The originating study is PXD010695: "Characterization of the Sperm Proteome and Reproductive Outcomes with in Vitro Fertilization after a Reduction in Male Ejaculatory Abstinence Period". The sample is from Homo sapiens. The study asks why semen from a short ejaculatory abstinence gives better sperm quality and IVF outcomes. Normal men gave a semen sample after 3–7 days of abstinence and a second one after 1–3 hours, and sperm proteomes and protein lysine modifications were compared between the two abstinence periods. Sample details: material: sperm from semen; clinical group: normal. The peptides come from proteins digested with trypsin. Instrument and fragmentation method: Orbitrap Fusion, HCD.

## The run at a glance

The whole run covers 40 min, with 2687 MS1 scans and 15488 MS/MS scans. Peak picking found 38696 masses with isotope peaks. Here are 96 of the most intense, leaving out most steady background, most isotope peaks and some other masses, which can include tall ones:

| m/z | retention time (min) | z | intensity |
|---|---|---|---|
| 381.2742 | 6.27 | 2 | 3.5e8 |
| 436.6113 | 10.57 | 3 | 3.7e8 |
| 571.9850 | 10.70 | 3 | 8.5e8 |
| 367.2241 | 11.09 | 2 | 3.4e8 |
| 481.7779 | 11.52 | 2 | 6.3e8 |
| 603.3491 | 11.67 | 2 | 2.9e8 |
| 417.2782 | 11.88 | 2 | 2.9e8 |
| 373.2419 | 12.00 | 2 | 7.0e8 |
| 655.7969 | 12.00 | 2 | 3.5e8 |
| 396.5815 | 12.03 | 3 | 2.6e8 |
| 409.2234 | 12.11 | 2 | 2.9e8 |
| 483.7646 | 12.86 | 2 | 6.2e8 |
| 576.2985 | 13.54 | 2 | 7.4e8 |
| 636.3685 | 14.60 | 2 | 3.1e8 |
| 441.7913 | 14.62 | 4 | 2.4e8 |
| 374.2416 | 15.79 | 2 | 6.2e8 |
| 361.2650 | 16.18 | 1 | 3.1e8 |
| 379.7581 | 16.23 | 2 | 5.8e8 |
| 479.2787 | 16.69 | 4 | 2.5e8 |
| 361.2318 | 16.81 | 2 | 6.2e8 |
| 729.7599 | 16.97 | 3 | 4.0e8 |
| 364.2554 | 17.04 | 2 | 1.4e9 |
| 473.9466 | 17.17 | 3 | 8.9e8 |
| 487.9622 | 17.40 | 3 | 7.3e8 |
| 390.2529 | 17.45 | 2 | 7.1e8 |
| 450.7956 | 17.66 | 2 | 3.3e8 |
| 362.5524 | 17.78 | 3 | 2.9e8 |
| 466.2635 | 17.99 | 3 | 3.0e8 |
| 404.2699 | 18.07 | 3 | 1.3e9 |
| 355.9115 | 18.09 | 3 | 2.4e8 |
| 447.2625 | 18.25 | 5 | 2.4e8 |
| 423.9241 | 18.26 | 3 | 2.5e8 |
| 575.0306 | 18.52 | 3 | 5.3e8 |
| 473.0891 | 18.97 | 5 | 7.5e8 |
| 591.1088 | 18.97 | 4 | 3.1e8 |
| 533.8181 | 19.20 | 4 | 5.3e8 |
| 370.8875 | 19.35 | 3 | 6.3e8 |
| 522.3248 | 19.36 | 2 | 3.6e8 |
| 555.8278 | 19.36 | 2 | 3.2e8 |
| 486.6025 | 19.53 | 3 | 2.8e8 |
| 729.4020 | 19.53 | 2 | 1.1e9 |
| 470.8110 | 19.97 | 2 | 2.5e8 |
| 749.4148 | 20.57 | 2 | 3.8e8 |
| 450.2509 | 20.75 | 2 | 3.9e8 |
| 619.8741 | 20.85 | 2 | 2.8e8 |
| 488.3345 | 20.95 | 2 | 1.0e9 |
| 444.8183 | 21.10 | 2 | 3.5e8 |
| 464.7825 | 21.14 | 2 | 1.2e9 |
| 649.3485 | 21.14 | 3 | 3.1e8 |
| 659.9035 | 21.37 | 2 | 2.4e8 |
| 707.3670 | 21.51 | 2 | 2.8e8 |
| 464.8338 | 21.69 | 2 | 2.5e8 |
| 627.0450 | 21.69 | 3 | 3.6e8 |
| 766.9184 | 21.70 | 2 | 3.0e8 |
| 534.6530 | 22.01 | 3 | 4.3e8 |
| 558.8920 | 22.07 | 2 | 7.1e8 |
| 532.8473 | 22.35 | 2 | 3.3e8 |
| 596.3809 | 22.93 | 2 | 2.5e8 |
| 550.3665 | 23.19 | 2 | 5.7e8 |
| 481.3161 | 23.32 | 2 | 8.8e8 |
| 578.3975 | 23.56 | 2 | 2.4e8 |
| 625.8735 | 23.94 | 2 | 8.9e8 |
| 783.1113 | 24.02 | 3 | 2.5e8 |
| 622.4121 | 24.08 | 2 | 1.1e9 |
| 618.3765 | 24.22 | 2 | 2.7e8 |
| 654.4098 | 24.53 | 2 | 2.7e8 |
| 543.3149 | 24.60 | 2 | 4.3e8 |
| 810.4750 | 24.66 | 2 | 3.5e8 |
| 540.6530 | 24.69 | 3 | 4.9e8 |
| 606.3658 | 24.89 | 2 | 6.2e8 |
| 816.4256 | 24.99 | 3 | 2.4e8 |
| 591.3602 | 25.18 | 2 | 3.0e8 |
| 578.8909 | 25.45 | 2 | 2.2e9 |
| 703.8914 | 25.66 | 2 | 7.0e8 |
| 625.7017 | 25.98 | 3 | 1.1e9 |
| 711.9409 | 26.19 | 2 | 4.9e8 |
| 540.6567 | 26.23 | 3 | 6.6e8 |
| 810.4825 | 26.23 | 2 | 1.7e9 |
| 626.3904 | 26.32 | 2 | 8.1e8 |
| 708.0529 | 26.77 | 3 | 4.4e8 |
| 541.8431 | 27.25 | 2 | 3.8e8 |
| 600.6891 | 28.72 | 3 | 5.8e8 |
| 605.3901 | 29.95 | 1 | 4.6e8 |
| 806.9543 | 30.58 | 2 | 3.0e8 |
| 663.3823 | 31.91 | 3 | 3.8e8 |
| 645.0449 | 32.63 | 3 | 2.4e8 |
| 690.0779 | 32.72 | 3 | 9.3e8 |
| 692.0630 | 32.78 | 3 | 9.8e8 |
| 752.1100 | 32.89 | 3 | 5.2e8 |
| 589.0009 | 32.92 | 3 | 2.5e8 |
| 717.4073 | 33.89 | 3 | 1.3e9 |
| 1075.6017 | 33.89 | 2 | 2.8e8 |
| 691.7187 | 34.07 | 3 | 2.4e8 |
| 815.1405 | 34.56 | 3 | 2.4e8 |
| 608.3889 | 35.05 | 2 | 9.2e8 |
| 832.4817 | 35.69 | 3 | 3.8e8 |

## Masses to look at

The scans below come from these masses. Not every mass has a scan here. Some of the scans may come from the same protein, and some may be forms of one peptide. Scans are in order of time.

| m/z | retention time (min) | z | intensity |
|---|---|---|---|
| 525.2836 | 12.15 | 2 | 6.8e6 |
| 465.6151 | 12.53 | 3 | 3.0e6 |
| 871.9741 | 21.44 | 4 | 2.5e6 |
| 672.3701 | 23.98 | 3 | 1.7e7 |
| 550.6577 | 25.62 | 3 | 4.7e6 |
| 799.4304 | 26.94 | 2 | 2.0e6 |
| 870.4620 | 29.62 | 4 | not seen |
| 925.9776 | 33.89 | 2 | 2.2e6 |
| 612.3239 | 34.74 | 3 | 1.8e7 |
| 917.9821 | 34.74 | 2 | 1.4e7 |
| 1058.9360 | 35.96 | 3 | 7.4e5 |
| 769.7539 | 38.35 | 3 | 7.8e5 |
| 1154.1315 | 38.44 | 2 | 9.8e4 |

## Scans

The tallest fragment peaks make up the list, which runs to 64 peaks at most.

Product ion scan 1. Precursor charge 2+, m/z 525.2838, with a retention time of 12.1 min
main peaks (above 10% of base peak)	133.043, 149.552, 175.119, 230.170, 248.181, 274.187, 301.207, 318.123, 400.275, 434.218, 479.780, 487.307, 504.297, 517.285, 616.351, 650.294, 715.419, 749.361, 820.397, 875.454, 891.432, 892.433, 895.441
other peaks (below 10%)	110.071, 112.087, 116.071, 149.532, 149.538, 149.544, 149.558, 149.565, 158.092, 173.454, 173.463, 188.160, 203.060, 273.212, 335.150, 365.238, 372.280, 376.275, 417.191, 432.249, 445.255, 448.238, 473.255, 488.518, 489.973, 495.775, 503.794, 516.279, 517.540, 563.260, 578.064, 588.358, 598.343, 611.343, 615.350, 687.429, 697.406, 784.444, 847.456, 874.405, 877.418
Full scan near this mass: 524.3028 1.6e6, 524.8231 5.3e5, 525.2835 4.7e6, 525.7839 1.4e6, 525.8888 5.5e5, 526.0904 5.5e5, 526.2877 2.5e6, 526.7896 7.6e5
Peptide: [+229.1629]-AVSEVC[+57.0215]R
Certainty: very strong, 99%
Assignments: [(175.119, "y1"), (335.150, "y2"), (434.218, "y3"), (563.260, "y4"), (650.294, "y5"), (749.361, "y6"), (301.207, "b1"), (400.275, "b2"), (487.307, "b3"), (616.351, "b4"), (715.419, "b5"), (875.454, "b6"), (158.092, "y1-NH3"), (318.123, "y2-NH3"), (417.191, "y3-NH3"), (598.343, "b4-H2O"), (697.406, "b5-H2O"), (273.212, "a1"), (372.280, "a2"), (588.358, "a4"), (687.429, "a5"), (847.456, "a6"), (516.279, "precursor-H2O 2+"), (112.087, "immonium R-NH3"), (133.043, "immonium C(cam)"), (230.170, "cleaved tag")]

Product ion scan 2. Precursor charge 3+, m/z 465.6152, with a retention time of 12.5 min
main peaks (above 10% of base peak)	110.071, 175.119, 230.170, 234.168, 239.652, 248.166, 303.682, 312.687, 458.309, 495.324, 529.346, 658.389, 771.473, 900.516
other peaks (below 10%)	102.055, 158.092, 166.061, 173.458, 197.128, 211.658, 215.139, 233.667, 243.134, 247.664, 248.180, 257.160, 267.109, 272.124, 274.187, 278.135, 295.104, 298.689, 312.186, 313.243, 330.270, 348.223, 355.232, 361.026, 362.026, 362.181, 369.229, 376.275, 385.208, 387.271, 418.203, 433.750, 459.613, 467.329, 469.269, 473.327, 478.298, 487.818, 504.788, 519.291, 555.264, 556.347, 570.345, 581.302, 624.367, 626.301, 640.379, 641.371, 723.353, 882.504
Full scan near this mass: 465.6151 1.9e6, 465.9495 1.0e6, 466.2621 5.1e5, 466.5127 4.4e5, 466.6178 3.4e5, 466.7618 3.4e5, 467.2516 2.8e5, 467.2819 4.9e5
Peptide: K[+229.1629]HEIEAAIVR
Certainty: moderate, 65%
Alternatives: [+229.1629]-KHEIEAAIVR, very weak, 30%
Positional isomers that this scan does not fully resolve.
Assignments (top candidate): [(175.119, "y1"), (274.187, "y2"), (387.271, "y3"), (458.309, "y4"), (529.346, "y5"), (658.389, "y6"), (771.473, "y7"), (900.516, "y8"), (519.291, "y9 2+"), (495.324, "b2"), (248.166, "b2 2+"), (624.367, "b3"), (312.687, "b3 2+"), (369.229, "b4 2+"), (433.750, "b5 2+"), (469.269, "b6 2+"), (504.788, "b7 2+"), (158.092, "y1-NH3"), (257.160, "y2-NH3"), (640.379, "y6-H2O"), (882.504, "y8-H2O"), (478.298, "b2-NH3"), (239.652, "b2-NH3 2+"), (303.682, "b3-H2O 2+"), (330.270, "a1"), (467.329, "a2"), (459.613, "precursor-H2O 3+"), (215.139, "int. EI-CO"), (243.134, "int. EI"), (267.109, "int. HE"), (272.124, "int. EAA"), (355.232, "int. AAIV"), (385.208, "int. IEAA"), (102.055, "immonium E"), (110.071, "immonium H"), (230.170, "cleaved tag")]

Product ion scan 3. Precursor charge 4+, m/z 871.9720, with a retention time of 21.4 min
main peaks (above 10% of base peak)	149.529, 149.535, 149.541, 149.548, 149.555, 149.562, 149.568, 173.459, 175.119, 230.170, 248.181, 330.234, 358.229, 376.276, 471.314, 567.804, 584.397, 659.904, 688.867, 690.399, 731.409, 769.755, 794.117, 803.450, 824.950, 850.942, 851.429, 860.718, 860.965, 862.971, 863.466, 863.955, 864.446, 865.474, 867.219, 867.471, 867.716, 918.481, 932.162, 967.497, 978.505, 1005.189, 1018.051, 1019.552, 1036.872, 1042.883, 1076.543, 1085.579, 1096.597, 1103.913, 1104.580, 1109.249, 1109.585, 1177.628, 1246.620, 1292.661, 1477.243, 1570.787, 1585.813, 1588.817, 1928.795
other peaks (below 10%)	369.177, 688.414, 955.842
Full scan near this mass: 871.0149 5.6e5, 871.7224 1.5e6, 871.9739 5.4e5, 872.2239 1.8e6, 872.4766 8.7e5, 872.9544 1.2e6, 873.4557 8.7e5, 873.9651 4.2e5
Peptide: [+229.1629]-QLIFTTEDN[+0.9840]GK[+229.1629]ENK[+229.1629]TPSSDAQDK[+229.1629] via the M+1 peak
Certainty: strong, 90%
Assignments: [(376.276, "y1"), (690.399, "y4"), (1076.543, "y8"), (824.950, "y11 2+"), (731.409, "y14 3+"), (967.497, "y20 3+"), (1005.189, "y21 3+"), (1042.883, "y22 3+"), (358.229, "b1"), (471.314, "b2"), (584.397, "b3"), (1177.628, "b8"), (1292.661, "b9"), (803.450, "b15 3+"), (932.162, "b19 3+"), (955.842, "b20 3+"), (1036.872, "b22 3+"), (330.234, "a1"), (867.219, "precursor-H2O 4+"), (867.471, "precursor-NH3 4+"), (230.170, "cleaved tag"), (867.716, "precursor-NH3 4+ iso1")]

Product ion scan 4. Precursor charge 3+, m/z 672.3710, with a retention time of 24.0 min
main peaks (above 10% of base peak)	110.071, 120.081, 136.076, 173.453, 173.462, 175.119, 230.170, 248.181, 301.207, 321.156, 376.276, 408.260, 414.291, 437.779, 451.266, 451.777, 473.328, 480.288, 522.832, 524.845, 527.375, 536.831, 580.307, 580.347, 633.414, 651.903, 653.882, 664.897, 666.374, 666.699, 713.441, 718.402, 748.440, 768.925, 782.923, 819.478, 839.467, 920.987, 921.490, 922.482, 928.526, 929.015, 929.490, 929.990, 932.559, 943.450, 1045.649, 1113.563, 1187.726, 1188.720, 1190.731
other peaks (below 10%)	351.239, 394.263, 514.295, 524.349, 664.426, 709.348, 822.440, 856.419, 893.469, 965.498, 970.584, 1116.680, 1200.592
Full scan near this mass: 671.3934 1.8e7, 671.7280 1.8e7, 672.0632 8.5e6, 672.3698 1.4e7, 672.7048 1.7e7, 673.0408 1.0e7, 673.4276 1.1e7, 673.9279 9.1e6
Peptide: [+229.1629]-K[+229.1629]NNSGLSFEELYR
Certainty: very strong, 99%
Assignments: [(175.119, "y1"), (451.266, "y3"), (580.307, "y4"), (709.348, "y5"), (856.419, "y6"), (943.450, "y7"), (1113.563, "y9"), (1200.592, "y10"), (351.239, "b2 2+"), (408.260, "b3 2+"), (451.777, "b4 2+"), (480.288, "b5 2+"), (536.831, "b6 2+"), (580.347, "b7 2+"), (653.882, "b8 2+"), (718.402, "b9 2+"), (782.923, "b10 2+"), (839.467, "b11 2+"), (920.987, "b12 2+"), (321.156, "y2-NH3"), (666.374, "precursor-H2O 3+"), (666.699, "precursor-NH3 3+"), (120.081, "immonium F"), (136.076, "immonium Y"), (230.170, "cleaved tag"), (921.490, "b12 2+ iso1")]

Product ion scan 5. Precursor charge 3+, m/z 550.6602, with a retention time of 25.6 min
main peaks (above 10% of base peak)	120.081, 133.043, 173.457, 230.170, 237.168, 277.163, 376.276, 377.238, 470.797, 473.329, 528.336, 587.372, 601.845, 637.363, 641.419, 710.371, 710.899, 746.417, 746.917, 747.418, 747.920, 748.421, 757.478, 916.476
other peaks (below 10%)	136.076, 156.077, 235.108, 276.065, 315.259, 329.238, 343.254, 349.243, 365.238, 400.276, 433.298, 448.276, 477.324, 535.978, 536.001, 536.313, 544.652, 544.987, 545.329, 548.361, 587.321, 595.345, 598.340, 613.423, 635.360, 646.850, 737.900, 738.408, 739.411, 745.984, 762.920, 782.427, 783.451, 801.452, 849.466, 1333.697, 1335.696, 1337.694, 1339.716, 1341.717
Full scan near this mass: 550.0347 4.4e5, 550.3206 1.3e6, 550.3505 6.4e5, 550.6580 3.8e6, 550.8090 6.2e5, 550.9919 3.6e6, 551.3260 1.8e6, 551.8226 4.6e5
Peptide: no confident match

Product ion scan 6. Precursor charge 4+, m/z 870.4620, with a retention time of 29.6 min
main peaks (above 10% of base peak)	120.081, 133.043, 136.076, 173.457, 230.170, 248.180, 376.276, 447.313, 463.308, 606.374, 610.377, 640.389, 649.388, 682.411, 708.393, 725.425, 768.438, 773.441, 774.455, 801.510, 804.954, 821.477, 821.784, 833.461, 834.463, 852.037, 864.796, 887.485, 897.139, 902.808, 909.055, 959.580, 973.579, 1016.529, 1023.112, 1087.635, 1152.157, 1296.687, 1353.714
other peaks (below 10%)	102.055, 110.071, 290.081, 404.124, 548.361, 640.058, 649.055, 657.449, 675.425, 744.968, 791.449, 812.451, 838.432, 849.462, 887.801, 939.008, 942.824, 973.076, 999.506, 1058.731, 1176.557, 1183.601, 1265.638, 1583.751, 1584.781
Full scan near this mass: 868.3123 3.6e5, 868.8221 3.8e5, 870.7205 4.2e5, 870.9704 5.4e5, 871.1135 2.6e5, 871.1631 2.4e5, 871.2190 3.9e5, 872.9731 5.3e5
Peptide: [+229.1629]-GGK[+229.1629]K[+229.1629]PWFLTNEVEEC[+57.0215]ENYFSK[+229.1629]
Certainty: strong, 90%
Assignments: [(376.276, "y1"), (463.308, "y2"), (610.377, "y3"), (773.441, "y4"), (887.485, "y5"), (1016.529, "y6"), (1176.557, "y7"), (1058.731, "b4"), (744.968, "b7 2+"), (801.510, "b8 2+"), (852.037, "b9 2+"), (909.055, "b10 2+"), (606.374, "b10 3+"), (973.579, "b11 2+"), (649.388, "b11 3+"), (1023.112, "b12 2+"), (682.411, "b12 3+"), (1087.635, "b13 2+"), (725.425, "b13 3+"), (1152.157, "b14 2+"), (768.438, "b14 3+"), (821.784, "b15 3+"), (1296.687, "b16 2+"), (864.796, "b16 3+"), (1353.714, "b17 2+"), (902.808, "b17 3+"), (999.506, "y6-NH3"), (290.081, "int. EC[+57.0215]"), (404.124, "int. C[+57.0215]EN"), (102.055, "immonium E"), (120.081, "immonium F"), (133.043, "immonium C(cam)"), (136.076, "immonium Y"), (230.170, "cleaved tag")]

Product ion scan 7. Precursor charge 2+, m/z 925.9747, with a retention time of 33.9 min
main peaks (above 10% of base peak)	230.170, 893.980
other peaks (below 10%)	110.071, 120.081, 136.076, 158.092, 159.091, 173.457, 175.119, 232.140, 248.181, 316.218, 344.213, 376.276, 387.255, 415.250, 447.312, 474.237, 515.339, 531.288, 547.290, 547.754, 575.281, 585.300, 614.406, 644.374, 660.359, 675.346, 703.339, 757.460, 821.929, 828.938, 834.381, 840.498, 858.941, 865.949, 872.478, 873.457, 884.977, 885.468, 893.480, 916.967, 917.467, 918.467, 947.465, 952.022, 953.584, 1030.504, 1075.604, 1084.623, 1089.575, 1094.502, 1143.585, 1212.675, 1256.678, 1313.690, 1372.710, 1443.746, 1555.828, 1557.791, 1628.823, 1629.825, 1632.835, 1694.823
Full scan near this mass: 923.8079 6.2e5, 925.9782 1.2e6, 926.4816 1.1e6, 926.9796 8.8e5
Peptide: [+229.1629]-NAC[+57.0215]QMLM[+15.9949]ILGLEGR
Certainty: very strong, 99%
Assignments: [(175.119, "y1"), (232.140, "y2"), (531.288, "y5"), (644.374, "y6"), (757.460, "y7"), (344.213, "b1"), (415.250, "b2"), (575.281, "b3"), (703.339, "b4"), (834.381, "b5"), (947.465, "b6"), (1094.502, "b7"), (158.092, "y1-NH3"), (840.498, "y8-CH4SO"), (953.584, "y9-CH4SO"), (1084.623, "y10-CH4SO"), (1212.675, "y11-CH4SO"), (1372.710, "y12-CH4SO"), (1443.746, "y13-CH4SO"), (1030.504, "b7-CH4SO"), (1143.585, "b8-CH4SO"), (1256.678, "b9-CH4SO"), (1313.690, "b10-CH4SO"), (1555.828, "b12-CH4SO"), (316.218, "a1"), (387.255, "a2"), (547.290, "a3"), (675.346, "a4"), (893.980, "precursor-CH4SO 2+"), (916.967, "precursor-H2O 2+"), (917.467, "precursor-NH3 2+"), (230.170, "cleaved tag")]

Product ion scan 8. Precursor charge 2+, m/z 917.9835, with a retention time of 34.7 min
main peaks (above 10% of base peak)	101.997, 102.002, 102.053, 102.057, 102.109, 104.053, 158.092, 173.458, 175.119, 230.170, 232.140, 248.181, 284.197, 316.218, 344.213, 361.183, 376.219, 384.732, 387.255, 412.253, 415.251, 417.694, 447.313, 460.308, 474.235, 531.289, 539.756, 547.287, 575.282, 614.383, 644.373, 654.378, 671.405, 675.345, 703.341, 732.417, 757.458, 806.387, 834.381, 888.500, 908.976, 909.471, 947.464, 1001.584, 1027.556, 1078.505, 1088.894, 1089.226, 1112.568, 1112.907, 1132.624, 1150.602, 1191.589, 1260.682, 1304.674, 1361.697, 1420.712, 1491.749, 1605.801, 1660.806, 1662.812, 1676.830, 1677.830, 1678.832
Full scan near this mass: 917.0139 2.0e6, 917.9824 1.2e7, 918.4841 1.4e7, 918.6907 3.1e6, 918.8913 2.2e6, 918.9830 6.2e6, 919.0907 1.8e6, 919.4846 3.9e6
Against scan 7, this peptide measures about 15.98 Da lighter. Shared peaks include that scan's b4, b5, b6, y1, y2, y5, y6 and y7. Shifted by that mass: that scan's b7 to 1078.505.
Peptide: [+229.1629]-NAC[+57.0215]QMLMILGLEGR
Certainty: very strong, 99%
Assignments: [(175.119, "y1"), (232.140, "y2"), (361.183, "y3"), (531.289, "y5"), (644.373, "y6"), (757.458, "y7"), (888.500, "y8"), (1001.584, "y9"), (1132.624, "y10"), (1260.682, "y11"), (1420.712, "y12"), (1491.749, "y13"), (344.213, "b1"), (415.251, "b2"), (575.282, "b3"), (703.341, "b4"), (834.381, "b5"), (947.464, "b6"), (1078.505, "b7"), (1191.589, "b8"), (1304.674, "b9"), (1361.697, "b10"), (158.092, "y1-NH3"), (316.218, "a1"), (387.255, "a2"), (547.287, "a3"), (675.345, "a4"), (806.387, "a5"), (908.976, "precursor-H2O 2+"), (909.471, "precursor-NH3 2+"), (284.197, "int. ILG"), (104.053, "immonium M"), (230.170, "cleaved tag")]

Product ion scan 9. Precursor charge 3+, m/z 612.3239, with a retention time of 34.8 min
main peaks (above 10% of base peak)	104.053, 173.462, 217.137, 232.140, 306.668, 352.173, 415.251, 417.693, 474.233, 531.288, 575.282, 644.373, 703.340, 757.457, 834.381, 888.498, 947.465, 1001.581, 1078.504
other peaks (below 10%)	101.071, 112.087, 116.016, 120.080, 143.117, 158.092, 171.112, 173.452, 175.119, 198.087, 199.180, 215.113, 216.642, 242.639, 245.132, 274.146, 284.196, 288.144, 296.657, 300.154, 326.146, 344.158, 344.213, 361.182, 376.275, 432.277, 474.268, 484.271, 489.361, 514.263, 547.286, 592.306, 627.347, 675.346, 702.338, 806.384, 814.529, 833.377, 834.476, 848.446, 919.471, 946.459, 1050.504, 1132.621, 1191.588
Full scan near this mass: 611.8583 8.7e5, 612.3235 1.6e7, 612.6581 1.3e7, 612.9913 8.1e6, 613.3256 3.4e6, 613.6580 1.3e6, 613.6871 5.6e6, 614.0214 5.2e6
Same neutral mass as scan 8, at another charge and at about the same time. Shared peaks include scan 8's y2, y3, y5, y6, y7, y8, y9 and y10.
Peptide: [+229.1629]-NAC[+57.0215]QMLMILGLEGR
Certainty: very strong, 99%
Assignments: [(175.119, "y1"), (232.140, "y2"), (361.182, "y3"), (474.268, "y4"), (531.288, "y5"), (644.373, "y6"), (757.457, "y7"), (888.498, "y8"), (1001.581, "y9"), (1132.621, "y10"), (344.213, "b1"), (415.251, "b2"), (575.282, "b3"), (703.340, "b4"), (834.381, "b5"), (947.465, "b6"), (1078.504, "b7"), (1191.588, "b8"), (158.092, "y1-NH3"), (215.113, "y2-NH3"), (344.158, "y3-NH3"), (514.263, "y5-NH3"), (627.347, "y6-NH3"), (547.286, "a3"), (675.346, "a4"), (806.384, "a5"), (919.471, "a6"), (1050.504, "a7"), (143.117, "int. LG-CO"), (171.112, "int. LG"), (217.137, "int. ML-CO"), (245.132, "int. ML"), (284.196, "int. ILG"), (300.154, "int. GLE"), (101.071, "immonium Q"), (104.053, "immonium M"), (112.087, "immonium R-NH3")]

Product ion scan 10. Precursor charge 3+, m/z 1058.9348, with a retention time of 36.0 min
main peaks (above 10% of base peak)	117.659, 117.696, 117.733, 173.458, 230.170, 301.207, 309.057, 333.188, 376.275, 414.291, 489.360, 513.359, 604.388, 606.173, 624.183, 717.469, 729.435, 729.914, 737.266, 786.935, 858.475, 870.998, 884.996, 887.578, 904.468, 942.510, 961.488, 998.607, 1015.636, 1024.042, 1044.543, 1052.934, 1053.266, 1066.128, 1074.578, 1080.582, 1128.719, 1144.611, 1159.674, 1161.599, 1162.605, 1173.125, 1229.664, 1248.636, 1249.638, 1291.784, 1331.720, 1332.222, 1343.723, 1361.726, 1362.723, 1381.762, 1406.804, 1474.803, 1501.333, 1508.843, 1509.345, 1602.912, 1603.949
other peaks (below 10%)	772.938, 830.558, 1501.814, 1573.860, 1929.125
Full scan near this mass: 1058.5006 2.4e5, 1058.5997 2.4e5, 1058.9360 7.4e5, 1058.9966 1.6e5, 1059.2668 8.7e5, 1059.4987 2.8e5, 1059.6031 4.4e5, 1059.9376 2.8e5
Peptide: [+229.1629]-ALVSEEGEGK[+229.1629]NPVDYIQGLLDLK[+229.1629]
Certainty: very strong, 99%
Assignments: [(376.275, "y1"), (489.360, "y2"), (604.388, "y3"), (717.469, "y4"), (830.558, "y5"), (887.578, "y6"), (1015.636, "y7"), (1128.719, "y8"), (1291.784, "y9"), (1406.804, "y10"), (1066.128, "y15 2+"), (1331.720, "y20 2+"), (301.207, "b1"), (414.291, "b2"), (513.359, "b3"), (729.435, "b5"), (858.475, "b6"), (1044.543, "b8"), (729.914, "b10 2+"), (786.935, "b11 2+"), (884.996, "b13 2+"), (942.510, "b14 2+"), (1024.042, "b15 2+"), (1080.582, "b16 2+"), (1144.611, "b17 2+"), (1173.125, "b18 2+"), (1229.664, "b19 2+"), (1343.723, "b21 2+"), (998.607, "y7-NH3"), (1052.934, "precursor-H2O 3+"), (1053.266, "precursor-NH3 3+"), (230.170, "cleaved tag"), (1332.222, "y20 2+ iso1")]

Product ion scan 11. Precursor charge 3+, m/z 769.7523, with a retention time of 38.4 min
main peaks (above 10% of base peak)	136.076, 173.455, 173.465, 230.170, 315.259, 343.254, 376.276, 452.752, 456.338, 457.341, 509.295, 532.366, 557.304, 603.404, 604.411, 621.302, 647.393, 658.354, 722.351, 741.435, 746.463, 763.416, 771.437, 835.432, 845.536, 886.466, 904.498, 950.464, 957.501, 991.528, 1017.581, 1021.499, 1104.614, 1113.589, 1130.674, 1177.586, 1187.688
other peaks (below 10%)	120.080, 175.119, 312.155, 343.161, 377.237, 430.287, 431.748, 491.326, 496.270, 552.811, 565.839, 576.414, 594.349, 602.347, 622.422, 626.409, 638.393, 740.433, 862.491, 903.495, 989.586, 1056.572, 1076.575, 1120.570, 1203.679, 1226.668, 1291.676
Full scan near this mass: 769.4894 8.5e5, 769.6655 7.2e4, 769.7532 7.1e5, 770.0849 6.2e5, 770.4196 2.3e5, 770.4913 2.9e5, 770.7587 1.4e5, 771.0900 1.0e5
Peptide: [+229.1629]-VTPVDYLLGVADLTGELM[+15.9949]R
Certainty: very strong, 99%
Assignments: [(175.119, "y1"), (621.302, "y5"), (722.351, "y6"), (835.432, "y7"), (950.464, "y8"), (1021.499, "y9"), (1120.570, "y10"), (1177.586, "y11"), (430.287, "b2"), (626.409, "b4"), (741.435, "b5"), (904.498, "b6"), (1017.581, "b7"), (1130.674, "b8"), (1187.688, "b9"), (557.304, "y5-CH4SO"), (658.354, "y6-CH4SO"), (771.437, "y7-CH4SO"), (886.466, "y8-CH4SO"), (957.501, "y9-CH4SO"), (1056.572, "y10-CH4SO"), (1113.589, "y11-CH4SO"), (1226.668, "y12-CH4SO"), (989.586, "a7"), (312.155, "int. PVD"), (343.161, "int. GVAD"), (136.076, "immonium Y"), (230.170, "cleaved tag")]
Further peaks fit a co-eluting peptide: [+229.1629]-LGFSEVELVQMVVDGVK[+229.1629], 3+, precursor 769.77. Ions: y1 376.276, y3 532.366, y4 647.393, y5 746.463, b5 763.416, b6 862.491, b7 991.528, b8 1104.614, b9 1203.679

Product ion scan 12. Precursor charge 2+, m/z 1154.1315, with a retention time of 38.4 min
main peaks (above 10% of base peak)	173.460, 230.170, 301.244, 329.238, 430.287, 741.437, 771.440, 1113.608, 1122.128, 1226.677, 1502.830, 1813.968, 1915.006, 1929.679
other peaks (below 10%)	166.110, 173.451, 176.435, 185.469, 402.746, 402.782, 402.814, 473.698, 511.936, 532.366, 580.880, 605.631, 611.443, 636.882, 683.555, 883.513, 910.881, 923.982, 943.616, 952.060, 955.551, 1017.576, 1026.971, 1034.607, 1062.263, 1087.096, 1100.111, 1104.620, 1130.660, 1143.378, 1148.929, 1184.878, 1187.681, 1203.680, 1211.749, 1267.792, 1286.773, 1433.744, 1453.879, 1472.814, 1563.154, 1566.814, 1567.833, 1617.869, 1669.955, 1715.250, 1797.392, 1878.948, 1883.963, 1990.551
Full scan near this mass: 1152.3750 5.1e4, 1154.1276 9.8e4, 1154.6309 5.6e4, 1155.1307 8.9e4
The same neutral mass as scan 11, in a different charge state and at about the same time. Recurring here: scan 11's b2, b5, b7, b8 and b9.
Peptide: [+229.1629]-VTPVDYLLGVADLTGELM[+15.9949]R
Certainty: strong, 90%
Assignments: [(1566.814, "y14"), (329.238, "b1"), (430.287, "b2"), (741.437, "b5"), (1017.576, "b7"), (1130.660, "b8"), (1187.681, "b9"), (1472.814, "b12"), (1226.677, "y12-CH4SO"), (1813.968, "y17-CH4SO"), (1915.006, "y18-CH4SO"), (301.244, "a1"), (1122.128, "precursor-CH4SO 2+"), (230.170, "cleaved tag")]

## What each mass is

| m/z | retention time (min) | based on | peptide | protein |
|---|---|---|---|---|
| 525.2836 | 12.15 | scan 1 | [+229.1629]-AVSEVC[+57.0215]R | RO60 |
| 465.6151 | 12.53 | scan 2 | K[+229.1629]HEIEAAIVR (site uncertain) | CUL3 |
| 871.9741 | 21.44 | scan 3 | [+229.1629]-QLIFTTEDN[+0.9840]GK[+229.1629]ENK[+229.1629]TPSSDAQDK[+229.1629] via the M+1 peak | TSNAX |
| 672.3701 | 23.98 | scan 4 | [+229.1629]-K[+229.1629]NNSGLSFEELYR | CUL3 |
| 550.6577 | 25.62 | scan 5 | unknown | - |
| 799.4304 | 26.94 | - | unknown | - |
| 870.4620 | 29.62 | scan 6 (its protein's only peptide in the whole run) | [+229.1629]-GGK[+229.1629]K[+229.1629]PWFLTNEVEEC[+57.0215]ENYFSK[+229.1629] | NUDT12 (rests on one peptide) |
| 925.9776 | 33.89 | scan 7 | [+229.1629]-NAC[+57.0215]QMLM[+15.9949]ILGLEGR | CUL3 |
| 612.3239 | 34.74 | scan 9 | [+229.1629]-NAC[+57.0215]QMLMILGLEGR | CUL3 |
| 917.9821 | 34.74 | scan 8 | [+229.1629]-NAC[+57.0215]QMLMILGLEGR | CUL3 |
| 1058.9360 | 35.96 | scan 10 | [+229.1629]-ALVSEEGEGK[+229.1629]NPVDYIQGLLDLK[+229.1629] | CUL3 |
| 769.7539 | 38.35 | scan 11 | [+229.1629]-VTPVDYLLGVADLTGELM[+15.9949]R | TSNAX |
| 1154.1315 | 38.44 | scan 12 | [+229.1629]-VTPVDYLLGVADLTGELM[+15.9949]R | TSNAX |

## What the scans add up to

- Scans 2, 4, 7, 8, 9 and 10: 4 peptides of Cullin-3 (CUL3, Q13618). These scans cover residues 47-59, 185-198, 327-349 and 700-709 of its 768 residues.
- Scans 3, 11 and 12: 2 peptides of Translin-associated protein X (TSNAX, Q99598). These scans cover residues 151-173 and 182-200 of its 290 residues.